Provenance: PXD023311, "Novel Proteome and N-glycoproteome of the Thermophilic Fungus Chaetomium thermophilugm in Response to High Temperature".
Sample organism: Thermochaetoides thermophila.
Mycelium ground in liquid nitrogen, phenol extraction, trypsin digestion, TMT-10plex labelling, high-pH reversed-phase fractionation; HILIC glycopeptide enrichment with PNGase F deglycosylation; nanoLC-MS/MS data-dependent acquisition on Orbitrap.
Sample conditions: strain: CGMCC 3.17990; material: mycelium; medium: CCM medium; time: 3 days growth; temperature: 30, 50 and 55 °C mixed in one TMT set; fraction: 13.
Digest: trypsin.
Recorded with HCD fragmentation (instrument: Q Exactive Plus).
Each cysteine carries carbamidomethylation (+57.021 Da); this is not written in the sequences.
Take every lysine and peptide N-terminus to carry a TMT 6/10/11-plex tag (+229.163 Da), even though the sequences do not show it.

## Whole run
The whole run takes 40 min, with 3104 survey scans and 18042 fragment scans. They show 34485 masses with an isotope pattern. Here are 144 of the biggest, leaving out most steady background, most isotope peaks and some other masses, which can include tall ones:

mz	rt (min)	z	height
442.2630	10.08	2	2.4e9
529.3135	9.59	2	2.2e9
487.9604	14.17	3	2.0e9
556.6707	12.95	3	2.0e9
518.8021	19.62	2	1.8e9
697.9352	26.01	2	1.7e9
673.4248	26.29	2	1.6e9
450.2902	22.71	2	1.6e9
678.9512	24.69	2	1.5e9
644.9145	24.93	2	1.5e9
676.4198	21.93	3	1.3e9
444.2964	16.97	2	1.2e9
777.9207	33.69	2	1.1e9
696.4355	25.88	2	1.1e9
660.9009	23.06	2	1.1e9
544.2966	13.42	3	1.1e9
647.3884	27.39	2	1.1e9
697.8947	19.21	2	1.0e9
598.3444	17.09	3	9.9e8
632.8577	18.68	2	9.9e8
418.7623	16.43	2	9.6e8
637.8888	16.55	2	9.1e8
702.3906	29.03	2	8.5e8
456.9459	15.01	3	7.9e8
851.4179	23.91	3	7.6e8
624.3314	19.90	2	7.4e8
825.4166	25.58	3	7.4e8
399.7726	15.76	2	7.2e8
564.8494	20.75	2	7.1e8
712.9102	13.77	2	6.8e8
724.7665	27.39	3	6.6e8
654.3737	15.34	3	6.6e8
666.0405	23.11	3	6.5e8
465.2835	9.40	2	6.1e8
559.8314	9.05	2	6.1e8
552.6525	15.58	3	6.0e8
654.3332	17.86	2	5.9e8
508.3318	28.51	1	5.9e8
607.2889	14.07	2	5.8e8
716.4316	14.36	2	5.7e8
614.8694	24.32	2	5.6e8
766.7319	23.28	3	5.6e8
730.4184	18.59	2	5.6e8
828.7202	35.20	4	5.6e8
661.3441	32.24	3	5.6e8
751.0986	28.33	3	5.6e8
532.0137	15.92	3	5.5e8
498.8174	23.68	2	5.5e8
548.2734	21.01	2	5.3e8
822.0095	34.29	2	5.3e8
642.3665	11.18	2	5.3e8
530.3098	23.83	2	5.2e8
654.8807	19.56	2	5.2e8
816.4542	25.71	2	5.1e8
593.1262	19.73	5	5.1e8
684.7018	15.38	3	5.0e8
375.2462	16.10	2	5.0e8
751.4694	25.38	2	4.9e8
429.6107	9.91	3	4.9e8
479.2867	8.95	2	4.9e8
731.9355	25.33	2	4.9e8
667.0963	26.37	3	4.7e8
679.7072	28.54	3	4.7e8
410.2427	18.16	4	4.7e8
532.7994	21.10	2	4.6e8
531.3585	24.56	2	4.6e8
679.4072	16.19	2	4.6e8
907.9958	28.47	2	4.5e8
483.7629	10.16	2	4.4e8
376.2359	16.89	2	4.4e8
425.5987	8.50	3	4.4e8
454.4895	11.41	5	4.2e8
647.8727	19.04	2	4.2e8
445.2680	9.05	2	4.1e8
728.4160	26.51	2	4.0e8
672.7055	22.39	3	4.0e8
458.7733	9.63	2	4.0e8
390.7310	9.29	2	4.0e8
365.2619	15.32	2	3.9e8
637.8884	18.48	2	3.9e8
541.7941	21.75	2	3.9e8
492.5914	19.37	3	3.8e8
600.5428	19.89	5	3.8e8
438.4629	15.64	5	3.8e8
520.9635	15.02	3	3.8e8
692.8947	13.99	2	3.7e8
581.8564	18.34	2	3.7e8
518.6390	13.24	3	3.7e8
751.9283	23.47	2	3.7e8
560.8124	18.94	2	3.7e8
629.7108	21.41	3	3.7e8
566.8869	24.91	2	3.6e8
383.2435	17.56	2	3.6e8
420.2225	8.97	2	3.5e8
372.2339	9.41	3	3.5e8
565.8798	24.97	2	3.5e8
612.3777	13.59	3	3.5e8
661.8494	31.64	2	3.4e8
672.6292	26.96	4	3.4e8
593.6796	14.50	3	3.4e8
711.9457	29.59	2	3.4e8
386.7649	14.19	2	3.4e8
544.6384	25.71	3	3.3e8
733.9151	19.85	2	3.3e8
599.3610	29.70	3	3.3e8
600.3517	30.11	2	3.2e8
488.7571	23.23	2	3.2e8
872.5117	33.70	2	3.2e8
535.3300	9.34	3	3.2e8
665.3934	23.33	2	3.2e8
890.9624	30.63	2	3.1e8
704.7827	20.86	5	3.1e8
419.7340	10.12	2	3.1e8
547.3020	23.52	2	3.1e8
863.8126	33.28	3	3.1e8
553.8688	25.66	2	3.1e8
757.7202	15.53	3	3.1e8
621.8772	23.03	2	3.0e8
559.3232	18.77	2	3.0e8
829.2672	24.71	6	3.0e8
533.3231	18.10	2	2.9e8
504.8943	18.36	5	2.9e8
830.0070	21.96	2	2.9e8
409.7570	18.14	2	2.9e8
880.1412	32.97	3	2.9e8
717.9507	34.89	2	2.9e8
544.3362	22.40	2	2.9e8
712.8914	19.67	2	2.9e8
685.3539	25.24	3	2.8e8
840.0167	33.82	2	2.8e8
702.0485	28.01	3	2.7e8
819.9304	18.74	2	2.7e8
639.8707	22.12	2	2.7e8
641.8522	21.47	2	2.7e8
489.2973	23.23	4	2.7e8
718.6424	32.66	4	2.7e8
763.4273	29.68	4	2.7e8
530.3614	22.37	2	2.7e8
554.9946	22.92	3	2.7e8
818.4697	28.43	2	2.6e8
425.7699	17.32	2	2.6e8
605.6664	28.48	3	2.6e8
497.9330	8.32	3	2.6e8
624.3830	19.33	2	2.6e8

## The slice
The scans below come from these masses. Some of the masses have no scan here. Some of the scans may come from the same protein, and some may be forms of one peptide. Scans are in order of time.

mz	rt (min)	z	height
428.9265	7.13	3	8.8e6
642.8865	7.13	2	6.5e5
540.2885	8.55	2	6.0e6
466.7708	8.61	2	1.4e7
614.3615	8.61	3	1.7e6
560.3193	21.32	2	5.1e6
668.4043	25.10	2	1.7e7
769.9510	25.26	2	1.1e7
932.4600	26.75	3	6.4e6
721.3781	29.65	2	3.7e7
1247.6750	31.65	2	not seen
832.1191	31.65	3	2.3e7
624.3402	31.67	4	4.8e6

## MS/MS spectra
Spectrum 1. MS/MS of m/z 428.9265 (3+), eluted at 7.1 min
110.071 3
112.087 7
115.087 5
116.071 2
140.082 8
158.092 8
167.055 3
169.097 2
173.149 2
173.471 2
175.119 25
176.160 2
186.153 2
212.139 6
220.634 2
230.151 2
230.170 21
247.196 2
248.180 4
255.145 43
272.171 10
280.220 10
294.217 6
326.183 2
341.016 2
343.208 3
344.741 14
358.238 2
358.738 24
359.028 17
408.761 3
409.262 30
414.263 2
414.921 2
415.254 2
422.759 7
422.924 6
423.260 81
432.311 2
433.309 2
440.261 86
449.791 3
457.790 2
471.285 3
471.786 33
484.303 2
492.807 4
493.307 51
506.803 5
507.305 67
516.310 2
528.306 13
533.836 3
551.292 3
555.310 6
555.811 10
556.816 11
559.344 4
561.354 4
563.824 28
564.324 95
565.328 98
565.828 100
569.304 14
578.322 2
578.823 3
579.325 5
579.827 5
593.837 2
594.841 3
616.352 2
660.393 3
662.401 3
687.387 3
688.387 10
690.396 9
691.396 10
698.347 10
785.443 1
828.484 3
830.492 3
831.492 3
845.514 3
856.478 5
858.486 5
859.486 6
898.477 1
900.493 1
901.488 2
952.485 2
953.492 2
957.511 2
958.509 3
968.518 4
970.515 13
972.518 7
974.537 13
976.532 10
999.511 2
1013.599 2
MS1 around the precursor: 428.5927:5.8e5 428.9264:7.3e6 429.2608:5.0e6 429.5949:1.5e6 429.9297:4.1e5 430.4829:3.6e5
Matched peaks:
112.09: imm. R-NH3
158.09: y1-NH3
175.12: y1
220.63: y4(2+)
230.17: cleaved tag
255.15: y2-NH3
272.17: y2
294.22: b1(2+)
326.18: y3-NH3
343.21: y3
358.74: b2(2+)
422.92: prec-H2O(3+)
423.26: b3(2+)
440.26: y4
471.79: b4(2+)
507.31: b5(2+)
551.29: y5-H2O
569.30: y5
698.35: y6
828.48: b3-NH3
845.51: b3
1013.60: b5
Candidates:
1) KEEPAPR, secure, 99%
Protein: Coronin (CTHT_0070970, G0SFI7, Chaetomium thermophilum)

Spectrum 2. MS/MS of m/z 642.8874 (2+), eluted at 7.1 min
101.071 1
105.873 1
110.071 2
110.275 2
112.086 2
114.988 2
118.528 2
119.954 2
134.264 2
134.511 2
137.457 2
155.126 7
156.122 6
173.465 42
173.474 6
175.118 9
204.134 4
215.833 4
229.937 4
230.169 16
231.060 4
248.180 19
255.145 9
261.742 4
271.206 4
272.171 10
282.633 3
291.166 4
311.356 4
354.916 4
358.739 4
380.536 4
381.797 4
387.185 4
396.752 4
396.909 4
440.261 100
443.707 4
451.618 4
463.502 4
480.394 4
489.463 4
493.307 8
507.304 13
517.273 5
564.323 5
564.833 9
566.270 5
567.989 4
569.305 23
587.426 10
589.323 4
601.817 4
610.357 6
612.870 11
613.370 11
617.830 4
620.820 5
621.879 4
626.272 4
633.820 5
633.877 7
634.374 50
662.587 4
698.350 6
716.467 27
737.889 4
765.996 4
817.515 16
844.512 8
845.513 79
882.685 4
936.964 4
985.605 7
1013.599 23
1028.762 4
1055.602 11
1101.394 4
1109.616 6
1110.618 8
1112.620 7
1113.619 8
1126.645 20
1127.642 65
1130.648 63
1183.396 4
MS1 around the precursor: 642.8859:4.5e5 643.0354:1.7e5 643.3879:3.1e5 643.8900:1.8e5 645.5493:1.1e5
Same neutral mass as scan 1, in a different charge state and at about the same time. The peaks in common include scan 1's b3, b5, b5(2+), y1, y2, y4, y5 and y6.
Matched peaks:
112.09: imm. R-NH3
175.12: y1
230.17: cleaved tag
255.15: y2-NH3
272.17: y2
440.26: y4
507.30: b5(2+)
569.31: y5
587.43: b1
633.88: prec-H2O(2+)
634.37: prec-NH3(2+)
698.35: y6
716.47: b2
817.52: a3
845.51: b3
985.61: a5
1013.60: b5
Candidates:
1) KEEPAPR, secure, 98%
Protein: Coronin (CTHT_0070970, G0SFI7, Chaetomium thermophilum)

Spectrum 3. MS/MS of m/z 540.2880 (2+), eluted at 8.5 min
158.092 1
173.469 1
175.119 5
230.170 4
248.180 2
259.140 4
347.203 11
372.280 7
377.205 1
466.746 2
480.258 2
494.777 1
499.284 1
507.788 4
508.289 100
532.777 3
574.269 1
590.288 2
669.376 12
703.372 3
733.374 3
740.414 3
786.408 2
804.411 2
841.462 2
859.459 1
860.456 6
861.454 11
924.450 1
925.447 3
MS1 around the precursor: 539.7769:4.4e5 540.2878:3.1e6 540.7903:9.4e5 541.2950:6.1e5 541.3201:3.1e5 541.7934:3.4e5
Matched peaks:
158.09: y1-NH3
175.12: y1
230.17: cleaved tag
259.14: y2-NH3
347.20: y3
377.21: b1
508.29: prec-CH4SO(2+)
590.29: y6
669.38: b5-CH4SO
703.37: y7
733.37: b5
740.41: b6-CH4SO
786.41: b6-H2O
804.41: b6
841.46: b7-CH4SO
Candidates:
1) M[+15.9949]IAGDATR, secure, 99%
Protein: DUF1996 domain-containing protein (CTHT_0065220, G0SG66, Chaetomium thermophilum)

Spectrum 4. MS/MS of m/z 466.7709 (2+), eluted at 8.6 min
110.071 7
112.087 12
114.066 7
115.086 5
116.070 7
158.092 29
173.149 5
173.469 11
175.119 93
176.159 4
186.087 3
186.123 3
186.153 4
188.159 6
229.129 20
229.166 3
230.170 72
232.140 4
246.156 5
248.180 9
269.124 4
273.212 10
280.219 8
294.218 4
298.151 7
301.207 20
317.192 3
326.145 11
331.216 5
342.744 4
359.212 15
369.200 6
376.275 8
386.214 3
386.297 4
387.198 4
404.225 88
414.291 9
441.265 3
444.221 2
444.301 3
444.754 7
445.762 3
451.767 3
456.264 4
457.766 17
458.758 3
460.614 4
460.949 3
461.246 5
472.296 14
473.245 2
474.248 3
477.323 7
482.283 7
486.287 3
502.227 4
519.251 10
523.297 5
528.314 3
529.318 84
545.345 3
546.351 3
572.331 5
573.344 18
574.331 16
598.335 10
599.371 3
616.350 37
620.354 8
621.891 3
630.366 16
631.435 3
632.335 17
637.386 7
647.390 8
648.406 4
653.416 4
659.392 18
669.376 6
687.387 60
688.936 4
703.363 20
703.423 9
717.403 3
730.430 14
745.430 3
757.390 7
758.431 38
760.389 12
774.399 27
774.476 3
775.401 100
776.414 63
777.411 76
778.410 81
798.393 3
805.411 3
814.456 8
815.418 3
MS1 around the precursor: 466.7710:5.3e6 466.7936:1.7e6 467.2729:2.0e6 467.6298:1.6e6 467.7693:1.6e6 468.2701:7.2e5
Matched peaks:
112.09: imm. R-NH3
158.09: y1-NH3
175.12: y1
229.13: y2-NH3
230.17: cleaved tag
246.16: y2
273.21: a1
301.21: b1
317.19: y3
386.21: y4-H2O
386.30: a2
387.20: y4-NH3
404.23: y4
414.29: b2
457.77: prec-H2O(2+)
502.23: y5-NH3
519.25: y5
529.32: b3
598.34: b4-H2O
616.35: b4
632.34: y6
659.39: a5
669.38: b5-H2O
687.39: b5
730.43: a6
758.43: b6
Candidates:
1) AIDSAAR, secure, 99%
Protein: chitin synthase (CTHT_0030070, G0S3N9, Chaetomium thermophilum)

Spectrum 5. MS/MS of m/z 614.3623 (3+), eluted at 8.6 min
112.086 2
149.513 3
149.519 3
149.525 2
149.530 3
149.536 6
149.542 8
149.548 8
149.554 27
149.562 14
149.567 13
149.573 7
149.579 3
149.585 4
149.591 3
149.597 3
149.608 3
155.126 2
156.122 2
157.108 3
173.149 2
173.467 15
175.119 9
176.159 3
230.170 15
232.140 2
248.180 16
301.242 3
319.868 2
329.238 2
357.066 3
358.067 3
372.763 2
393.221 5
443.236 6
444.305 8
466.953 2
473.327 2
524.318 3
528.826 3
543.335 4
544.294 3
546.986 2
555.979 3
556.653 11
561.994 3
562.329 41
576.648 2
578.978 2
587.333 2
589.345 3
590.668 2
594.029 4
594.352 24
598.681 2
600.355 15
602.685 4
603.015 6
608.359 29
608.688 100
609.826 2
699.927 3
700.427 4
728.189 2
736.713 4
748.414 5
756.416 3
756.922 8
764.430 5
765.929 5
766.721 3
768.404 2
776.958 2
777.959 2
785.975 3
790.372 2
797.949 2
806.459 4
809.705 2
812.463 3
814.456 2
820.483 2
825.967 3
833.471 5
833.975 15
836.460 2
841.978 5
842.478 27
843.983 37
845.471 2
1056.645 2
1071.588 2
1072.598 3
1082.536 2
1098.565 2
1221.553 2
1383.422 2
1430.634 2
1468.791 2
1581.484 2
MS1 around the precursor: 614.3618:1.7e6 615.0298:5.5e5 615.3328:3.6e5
Matched peaks:
112.09: imm. R-NH3
157.11: y1-H2O
175.12: y1
230.17: cleaved tag
301.24: a1
329.24: b1
393.22: y7(2+)
443.24: y4
528.83: b6(2+)
608.36: prec-H2O(3+)
608.69: prec-NH3(3+)
699.93: b9(2+)
700.43: b9(2+)+i
748.41: y12-NH3(2+)
756.92: y12(2+)
768.40: y7-NH3
776.96: b11(2+)
1056.65: b6
1098.57: y10
Candidates:
1) VGKPSEVSRPGNR, secure, 98%
Protein: chitin synthase (CTHT_0030070, G0S3N9, Chaetomium thermophilum)

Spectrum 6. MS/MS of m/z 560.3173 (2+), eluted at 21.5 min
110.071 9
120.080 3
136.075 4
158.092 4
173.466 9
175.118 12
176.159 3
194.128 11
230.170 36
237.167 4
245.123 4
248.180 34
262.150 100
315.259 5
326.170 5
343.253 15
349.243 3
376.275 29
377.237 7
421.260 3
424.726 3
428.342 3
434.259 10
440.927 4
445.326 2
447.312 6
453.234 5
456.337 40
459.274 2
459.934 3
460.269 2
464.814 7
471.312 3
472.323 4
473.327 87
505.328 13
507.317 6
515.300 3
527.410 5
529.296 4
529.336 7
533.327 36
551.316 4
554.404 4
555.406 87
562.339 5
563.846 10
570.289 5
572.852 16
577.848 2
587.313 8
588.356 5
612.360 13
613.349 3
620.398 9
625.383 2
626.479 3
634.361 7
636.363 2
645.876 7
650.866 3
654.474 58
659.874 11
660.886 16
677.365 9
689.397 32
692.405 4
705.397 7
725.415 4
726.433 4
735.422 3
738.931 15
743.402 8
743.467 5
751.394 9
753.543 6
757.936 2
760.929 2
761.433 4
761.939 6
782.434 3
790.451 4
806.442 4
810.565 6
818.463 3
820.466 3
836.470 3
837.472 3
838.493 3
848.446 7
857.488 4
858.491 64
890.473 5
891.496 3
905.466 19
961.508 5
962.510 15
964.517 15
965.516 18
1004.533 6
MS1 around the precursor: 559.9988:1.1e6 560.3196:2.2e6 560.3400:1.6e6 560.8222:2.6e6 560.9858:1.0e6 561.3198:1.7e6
Matched peaks:
120.08: imm. F
158.09: y1-NH3
175.12: y1
230.17: cleaved tag
245.12: y2-NH3
262.15: y2
326.17: int. PLD
349.24: a1
377.24: b1
434.26: b2
505.33: a3
533.33: b3
551.32: prec-H2O(2+)
570.29: y5-NH3
587.31: y5
743.40: y7
743.47: b5
858.49: b6
Candidates:
1) FGVPLDSR, favoured, 70%
Protein: chitin synthase (CTHT_0030070, G0S3N9, Chaetomium thermophilum), if the peptide is right

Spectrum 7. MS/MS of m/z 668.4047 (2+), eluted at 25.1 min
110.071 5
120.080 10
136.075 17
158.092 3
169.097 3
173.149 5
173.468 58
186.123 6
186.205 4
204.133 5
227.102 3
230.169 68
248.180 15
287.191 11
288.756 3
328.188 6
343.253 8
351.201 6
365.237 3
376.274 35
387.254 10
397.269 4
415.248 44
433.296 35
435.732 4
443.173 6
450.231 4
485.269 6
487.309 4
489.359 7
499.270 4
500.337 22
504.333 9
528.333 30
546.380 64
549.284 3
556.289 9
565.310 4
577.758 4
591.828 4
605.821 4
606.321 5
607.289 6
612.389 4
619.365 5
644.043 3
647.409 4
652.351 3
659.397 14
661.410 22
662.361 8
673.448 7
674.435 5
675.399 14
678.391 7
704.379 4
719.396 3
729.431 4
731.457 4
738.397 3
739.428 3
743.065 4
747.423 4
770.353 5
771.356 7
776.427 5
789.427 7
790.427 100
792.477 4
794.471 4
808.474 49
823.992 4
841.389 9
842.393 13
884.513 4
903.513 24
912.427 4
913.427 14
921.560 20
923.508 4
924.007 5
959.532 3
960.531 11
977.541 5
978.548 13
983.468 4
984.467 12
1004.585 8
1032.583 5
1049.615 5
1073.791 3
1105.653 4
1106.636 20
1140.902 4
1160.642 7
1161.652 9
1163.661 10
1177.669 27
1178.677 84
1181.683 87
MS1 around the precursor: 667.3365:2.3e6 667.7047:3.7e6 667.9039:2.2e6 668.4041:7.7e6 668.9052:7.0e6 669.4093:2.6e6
Matched peaks:
120.08: imm. F
230.17: cleaved tag
287.19: b1
376.27: y1
387.25: a2
415.25: b2
433.30: y2
500.34: a3
528.33: b3
546.38: y3
647.41: a4
659.40: prec-H2O(2+)
661.41: y4
675.40: b4
790.43: b5
808.47: y5
903.51: b6
921.56: y6
960.53: b7
1032.58: y7-NH3
1049.62: y7
Candidates:
1) GQIFDIGK, secure, 99%
Protein: chitin synthase (CTHT_0030070, G0S3N9, Chaetomium thermophilum)

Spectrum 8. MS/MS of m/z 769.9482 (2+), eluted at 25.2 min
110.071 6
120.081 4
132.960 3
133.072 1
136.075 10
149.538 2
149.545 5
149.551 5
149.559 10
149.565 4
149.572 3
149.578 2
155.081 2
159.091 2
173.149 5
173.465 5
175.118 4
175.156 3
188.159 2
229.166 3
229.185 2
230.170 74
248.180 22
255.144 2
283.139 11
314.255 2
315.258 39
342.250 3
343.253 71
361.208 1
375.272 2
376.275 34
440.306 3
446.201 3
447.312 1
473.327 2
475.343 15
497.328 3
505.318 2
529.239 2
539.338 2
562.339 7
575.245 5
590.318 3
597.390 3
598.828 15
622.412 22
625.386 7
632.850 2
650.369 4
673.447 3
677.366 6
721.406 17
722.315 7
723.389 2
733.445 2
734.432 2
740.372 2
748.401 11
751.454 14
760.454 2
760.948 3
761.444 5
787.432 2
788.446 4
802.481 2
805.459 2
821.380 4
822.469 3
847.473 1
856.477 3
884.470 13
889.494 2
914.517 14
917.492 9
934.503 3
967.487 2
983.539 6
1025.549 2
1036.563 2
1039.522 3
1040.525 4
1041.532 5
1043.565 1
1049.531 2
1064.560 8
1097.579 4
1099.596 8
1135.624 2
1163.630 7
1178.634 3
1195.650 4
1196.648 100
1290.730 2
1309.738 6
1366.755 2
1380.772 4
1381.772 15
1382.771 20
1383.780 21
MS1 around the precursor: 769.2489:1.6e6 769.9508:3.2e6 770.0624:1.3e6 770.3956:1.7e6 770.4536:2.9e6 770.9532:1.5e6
Matched peaks:
120.08: imm. F
136.08: imm. Y
155.08: int. PG
230.17: cleaved tag
283.14: int. PGQ
315.26: a1
343.25: b1
376.28: y1
440.31: b2
446.20: int. PGQY
475.34: y2
497.33: b3
575.25: int. PGQYE
590.32: y8-NH3(2+)
597.39: a4
598.83: y8(2+)
622.41: y3
625.39: b4
722.32: int. PGQYEF
733.45: y4-H2O
734.43: y4-NH3
751.45: y4
760.45: a5
760.95: prec-H2O(2+)
761.44: prec-NH3(2+)
788.45: b5
889.49: a6
914.52: y5
917.49: b6
1025.55: y6-NH3
1036.56: a7
1064.56: b7
1099.60: y7
1163.63: b8
1178.63: y8-H2O
1196.65: y8
Candidates:
1) LPGQYEFVK, secure, 99%
Protein: Uncharacterized protein (CTHT_0013790, G0S1J2, Chaetomium thermophilum)

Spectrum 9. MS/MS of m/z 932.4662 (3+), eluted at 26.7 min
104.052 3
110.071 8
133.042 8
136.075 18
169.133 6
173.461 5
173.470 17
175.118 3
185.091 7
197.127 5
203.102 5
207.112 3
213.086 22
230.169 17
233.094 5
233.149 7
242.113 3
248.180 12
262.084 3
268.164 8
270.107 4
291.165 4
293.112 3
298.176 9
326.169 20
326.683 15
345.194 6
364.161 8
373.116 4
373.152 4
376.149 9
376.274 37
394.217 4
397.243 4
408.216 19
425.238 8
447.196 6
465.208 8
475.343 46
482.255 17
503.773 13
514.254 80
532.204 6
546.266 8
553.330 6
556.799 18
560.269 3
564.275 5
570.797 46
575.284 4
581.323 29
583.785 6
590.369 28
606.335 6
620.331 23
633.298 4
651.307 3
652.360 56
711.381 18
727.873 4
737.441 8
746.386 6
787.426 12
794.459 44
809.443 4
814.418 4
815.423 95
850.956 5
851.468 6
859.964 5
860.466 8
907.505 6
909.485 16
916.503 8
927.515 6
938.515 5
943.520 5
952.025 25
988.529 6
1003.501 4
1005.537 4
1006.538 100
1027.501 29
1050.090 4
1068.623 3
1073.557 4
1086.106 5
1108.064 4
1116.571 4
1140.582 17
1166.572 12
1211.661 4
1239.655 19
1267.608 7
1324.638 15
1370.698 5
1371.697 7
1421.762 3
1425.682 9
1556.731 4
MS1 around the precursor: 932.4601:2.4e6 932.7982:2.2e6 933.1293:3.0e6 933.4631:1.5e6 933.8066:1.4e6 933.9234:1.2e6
Matched peaks:
104.05: imm. M
110.07: imm. H
133.04: imm. C(cam)
136.08: imm. Y
185.09: int. PD-CO
213.09: int. PD
230.17: cleaved tag
233.09: int. MT
262.08: int. TC
270.11: int. PDG
291.17: b3(2+)
326.17: int. PDL
326.68: b4(2+)
345.19: b1
373.12: int. CPD
376.15: int. YPD
376.27: y1
408.22: b5(2+)
425.24: int. PDLV
475.34: y2
482.26: b2
503.77: y7(2+)
514.25: b7(2+)
532.20: int. PDGFD
553.33: a3
570.80: b8(2+)
581.32: b3
583.79: y8(2+)
590.37: y3
620.33: b9(2+)
652.36: b4
737.44: y4
787.43: a5
794.46: y5
815.42: b5
909.49: y6
988.53: y7-H2O
1006.54: y7
1027.50: b7
1140.58: b8
1166.57: y8
1211.66: a9
1239.66: b9
1267.61: y9
1324.64: y10
1370.70: b10
1371.70: b10+i
1425.68: y11
1556.73: y12
Candidates:
1) DHVAYPDLVMTGTCPDGFDVK, secure, 99%
Protein: DUF1996 domain-containing protein (CTHT_0065220, G0SG66, Chaetomium thermophilum)

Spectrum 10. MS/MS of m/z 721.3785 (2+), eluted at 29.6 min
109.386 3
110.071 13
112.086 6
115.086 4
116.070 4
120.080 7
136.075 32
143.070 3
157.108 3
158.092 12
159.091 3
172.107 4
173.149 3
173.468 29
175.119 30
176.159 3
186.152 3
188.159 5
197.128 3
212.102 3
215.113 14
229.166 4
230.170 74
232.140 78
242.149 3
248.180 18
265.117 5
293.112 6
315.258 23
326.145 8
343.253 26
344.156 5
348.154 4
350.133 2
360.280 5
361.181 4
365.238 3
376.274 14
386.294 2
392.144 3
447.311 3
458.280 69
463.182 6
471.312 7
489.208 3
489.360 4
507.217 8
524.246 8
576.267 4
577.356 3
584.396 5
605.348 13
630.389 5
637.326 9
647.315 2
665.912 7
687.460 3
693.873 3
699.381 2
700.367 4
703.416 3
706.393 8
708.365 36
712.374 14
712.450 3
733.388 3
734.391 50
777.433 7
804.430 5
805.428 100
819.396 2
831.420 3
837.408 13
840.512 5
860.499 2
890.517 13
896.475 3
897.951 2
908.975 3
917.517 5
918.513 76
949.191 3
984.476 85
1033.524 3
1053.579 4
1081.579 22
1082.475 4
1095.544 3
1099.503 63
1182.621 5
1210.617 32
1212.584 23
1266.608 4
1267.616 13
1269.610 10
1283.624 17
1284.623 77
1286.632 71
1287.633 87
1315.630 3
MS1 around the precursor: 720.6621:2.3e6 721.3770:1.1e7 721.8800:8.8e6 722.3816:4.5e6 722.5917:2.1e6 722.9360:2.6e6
Matched peaks:
112.09: imm. R-NH3
120.08: imm. F
136.08: imm. Y
157.11: y1-H2O
158.09: y1-NH3
175.12: y1
215.11: y2-NH3
230.17: cleaved tag
232.14: y2
265.12: int. YE-CO
293.11: int. YE
315.26: a1
343.25: b1
344.16: y3-NH3
348.15: int. FEA
350.13: int. YEG
361.18: y3
392.14: int. DFE
458.28: b2
463.18: int. DFEA
507.22: y4-NH3
524.25: y4
577.36: a3
605.35: b3
637.33: y5
706.39: a4
708.37: y6
712.37: prec-H2O(2+)
734.39: b4
777.43: a5
805.43: b5
819.40: y7-H2O
837.41: y7
890.52: a6
918.51: b6
984.48: y8
1053.58: a7
1081.58: b7
1082.48: y9-NH3
1099.50: y9
1182.62: a8
1210.62: b8
Candidates:
1) IDFEAIYEGR, secure, 99%
Protein: Coronin (CTHT_0070970, G0SFI7, Chaetomium thermophilum)

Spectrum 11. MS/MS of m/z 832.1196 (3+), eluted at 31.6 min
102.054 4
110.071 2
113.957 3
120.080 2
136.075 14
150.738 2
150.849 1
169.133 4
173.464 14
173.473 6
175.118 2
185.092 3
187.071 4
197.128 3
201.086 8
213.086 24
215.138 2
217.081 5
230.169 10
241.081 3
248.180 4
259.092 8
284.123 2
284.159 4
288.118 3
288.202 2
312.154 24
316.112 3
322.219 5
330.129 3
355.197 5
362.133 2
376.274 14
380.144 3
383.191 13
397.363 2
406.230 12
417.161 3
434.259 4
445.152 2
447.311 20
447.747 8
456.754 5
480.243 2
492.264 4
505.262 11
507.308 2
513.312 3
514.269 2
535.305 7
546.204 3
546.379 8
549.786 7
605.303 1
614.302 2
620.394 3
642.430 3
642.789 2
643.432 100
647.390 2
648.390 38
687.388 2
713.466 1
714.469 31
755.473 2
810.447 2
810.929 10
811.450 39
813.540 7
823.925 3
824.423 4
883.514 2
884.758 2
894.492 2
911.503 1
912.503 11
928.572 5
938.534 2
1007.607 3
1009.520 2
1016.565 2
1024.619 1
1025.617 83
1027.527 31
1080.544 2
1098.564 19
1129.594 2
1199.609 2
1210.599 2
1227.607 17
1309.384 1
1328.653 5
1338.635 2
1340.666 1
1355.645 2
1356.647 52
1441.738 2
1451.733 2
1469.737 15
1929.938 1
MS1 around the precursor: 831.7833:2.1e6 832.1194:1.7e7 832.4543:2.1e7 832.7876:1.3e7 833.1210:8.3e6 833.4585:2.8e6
Matched peaks:
102.05: imm. E
120.08: imm. F
136.08: imm. Y
169.13: int. PV-CO
185.09: int. PD-CO
187.07: int. DA
197.13: int. PV
201.09: int. AE
213.09: int. PD
215.14: int. TL
217.08: int. TD
230.17: cleaved tag
241.08: int. EE-H2O
259.09: int. EE
288.12: int. TDA
312.15: int. PDV
316.11: int. DAE
322.22: y4(2+)
330.13: int. AEE
362.13: int. YTD-H2O
376.27: y1
380.14: int. YTD
383.19: int. PDVA
417.16: int. TDAE
434.26: b2
445.15: int. DAEE
447.31: y2
480.24: int. PDVAP
507.31: a3
513.31: y8(2+)
535.31: b3
546.38: y3
620.39: a4
643.43: y4
648.39: b4
714.47: y5
811.45: b5
813.54: y6
894.49: b6-H2O
912.50: b6
928.57: y7
1007.61: y8-H2O
1009.52: b7-H2O
1025.62: y8
1027.53: b7
1080.54: b8-H2O
1098.56: b8
1199.61: a9
1227.61: b9
1328.65: a10
1338.64: b10-H2O
1356.65: b10
1441.74: a11
1451.73: b11-H2O
1469.74: b11
Candidates:
1) GFTLYTDAEEIPDVAPVAK, secure, 99%
Protein: Coronin (CTHT_0070970, G0SFI7, Chaetomium thermophilum)

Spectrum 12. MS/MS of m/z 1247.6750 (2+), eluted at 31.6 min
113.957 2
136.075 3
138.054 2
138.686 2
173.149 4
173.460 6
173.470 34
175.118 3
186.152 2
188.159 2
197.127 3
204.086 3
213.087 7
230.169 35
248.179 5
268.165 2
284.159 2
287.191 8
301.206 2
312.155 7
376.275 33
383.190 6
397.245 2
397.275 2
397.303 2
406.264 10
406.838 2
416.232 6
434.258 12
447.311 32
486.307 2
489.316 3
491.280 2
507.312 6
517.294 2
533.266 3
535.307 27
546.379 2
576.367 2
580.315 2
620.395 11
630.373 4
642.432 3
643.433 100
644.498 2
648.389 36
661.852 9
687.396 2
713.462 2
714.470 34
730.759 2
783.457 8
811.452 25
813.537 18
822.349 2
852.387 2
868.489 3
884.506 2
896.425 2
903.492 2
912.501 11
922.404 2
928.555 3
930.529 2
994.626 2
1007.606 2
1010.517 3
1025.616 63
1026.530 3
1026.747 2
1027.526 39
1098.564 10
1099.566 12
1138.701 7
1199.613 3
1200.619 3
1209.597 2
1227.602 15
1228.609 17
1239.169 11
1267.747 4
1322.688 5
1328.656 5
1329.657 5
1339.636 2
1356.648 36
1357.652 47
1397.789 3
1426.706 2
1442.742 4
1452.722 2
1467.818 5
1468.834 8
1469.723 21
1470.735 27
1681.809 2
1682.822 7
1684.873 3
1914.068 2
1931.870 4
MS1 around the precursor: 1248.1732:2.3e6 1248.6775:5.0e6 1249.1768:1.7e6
Same neutral mass as scan 11, in a different charge state and at about the same time. Recurring here: that scan's y1, y2, y3, y4, y5, y6, y7 and y8.
Matched peaks:
136.08: imm. Y
197.13: int. PV
213.09: int. PD
230.17: cleaved tag
268.17: int. VAP
287.19: b1
312.16: int. PDV
376.28: y1
383.19: int. PDVA
406.26: a2
434.26: b2
447.31: y2
507.31: a3
517.29: b3-H2O
535.31: b3
546.38: y3
620.40: a4
630.37: b4-H2O
643.43: y4
648.39: b4
714.47: y5
783.46: a5
811.45: b5
813.54: y6
884.51: a6
912.50: b6
928.56: y7
1007.61: y8-H2O
1025.62: y8
1027.53: b7
1098.56: b8
1099.57: b8+i
1138.70: y9
1199.61: a9
1200.62: a9+i
1209.60: b9-H2O
1227.60: b9
1228.61: b9+i
1239.17: prec-NH3(2+)
1267.75: y10
1328.66: a10
1329.66: a10+i
1356.65: b10
1357.65: b10+i
1467.82: y12
1469.72: b11
1470.74: b11+i
1681.81: b13
Candidates:
1) GFTLYTDAEEIPDVAPVAK, secure, 99%
Protein: Coronin (CTHT_0070970, G0SFI7, Chaetomium thermophilum)

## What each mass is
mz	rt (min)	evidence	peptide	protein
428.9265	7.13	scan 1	KEEPAPR	Coronin (G0SFI7)
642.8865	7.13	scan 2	KEEPAPR	Coronin (G0SFI7)
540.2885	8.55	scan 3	M[+15.9949]IAGDATR	DUF1996 domain-containing protein (G0SG66)
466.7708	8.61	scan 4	AIDSAAR	chitin synthase (G0S3N9)
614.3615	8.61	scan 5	VGKPSEVSRPGNR	chitin synthase (G0S3N9)
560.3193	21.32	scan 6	FGVPLDSR (uncertain)	chitin synthase (G0S3N9), if the peptide is right
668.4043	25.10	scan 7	GQIFDIGK	chitin synthase (G0S3N9)
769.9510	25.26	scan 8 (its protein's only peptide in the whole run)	LPGQYEFVK	Uncharacterized protein (G0S1J2) (rests on one peptide)
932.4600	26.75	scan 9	DHVAYPDLVMTGTCPDGFDVK	DUF1996 domain-containing protein (G0SG66)
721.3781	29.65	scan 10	IDFEAIYEGR	Coronin (G0SFI7)
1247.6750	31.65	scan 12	GFTLYTDAEEIPDVAPVAK	Coronin (G0SFI7)
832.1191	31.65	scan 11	GFTLYTDAEEIPDVAPVAK	Coronin (G0SFI7)
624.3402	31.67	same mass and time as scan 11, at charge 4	GFTLYTDAEEIPDVAPVAK	Coronin (G0SFI7)

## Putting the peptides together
- Scans 1, 2, 10, 11 and 12: 3 peptides of Coronin (CTHT_0070970, G0SFI7, Chaetomium thermophilum). These scans cover residues 114-132, 392-401 and 447-453 of its 653 residues.
- Scans 3 and 9: 2 peptides of DUF1996 domain-containing protein (CTHT_0065220, G0SG66, Chaetomium thermophilum). These scans cover residues 130-137 and 229-249 of its 705 residues.
- Scans 4, 5 and 7: 3 peptides of chitin synthase (CTHT_0030070, G0S3N9, Chaetomium thermophilum). These scans cover residues 968-975, 1245-1251 and 1334-1346 of its 1874 residues. Scan 6 may belong here too.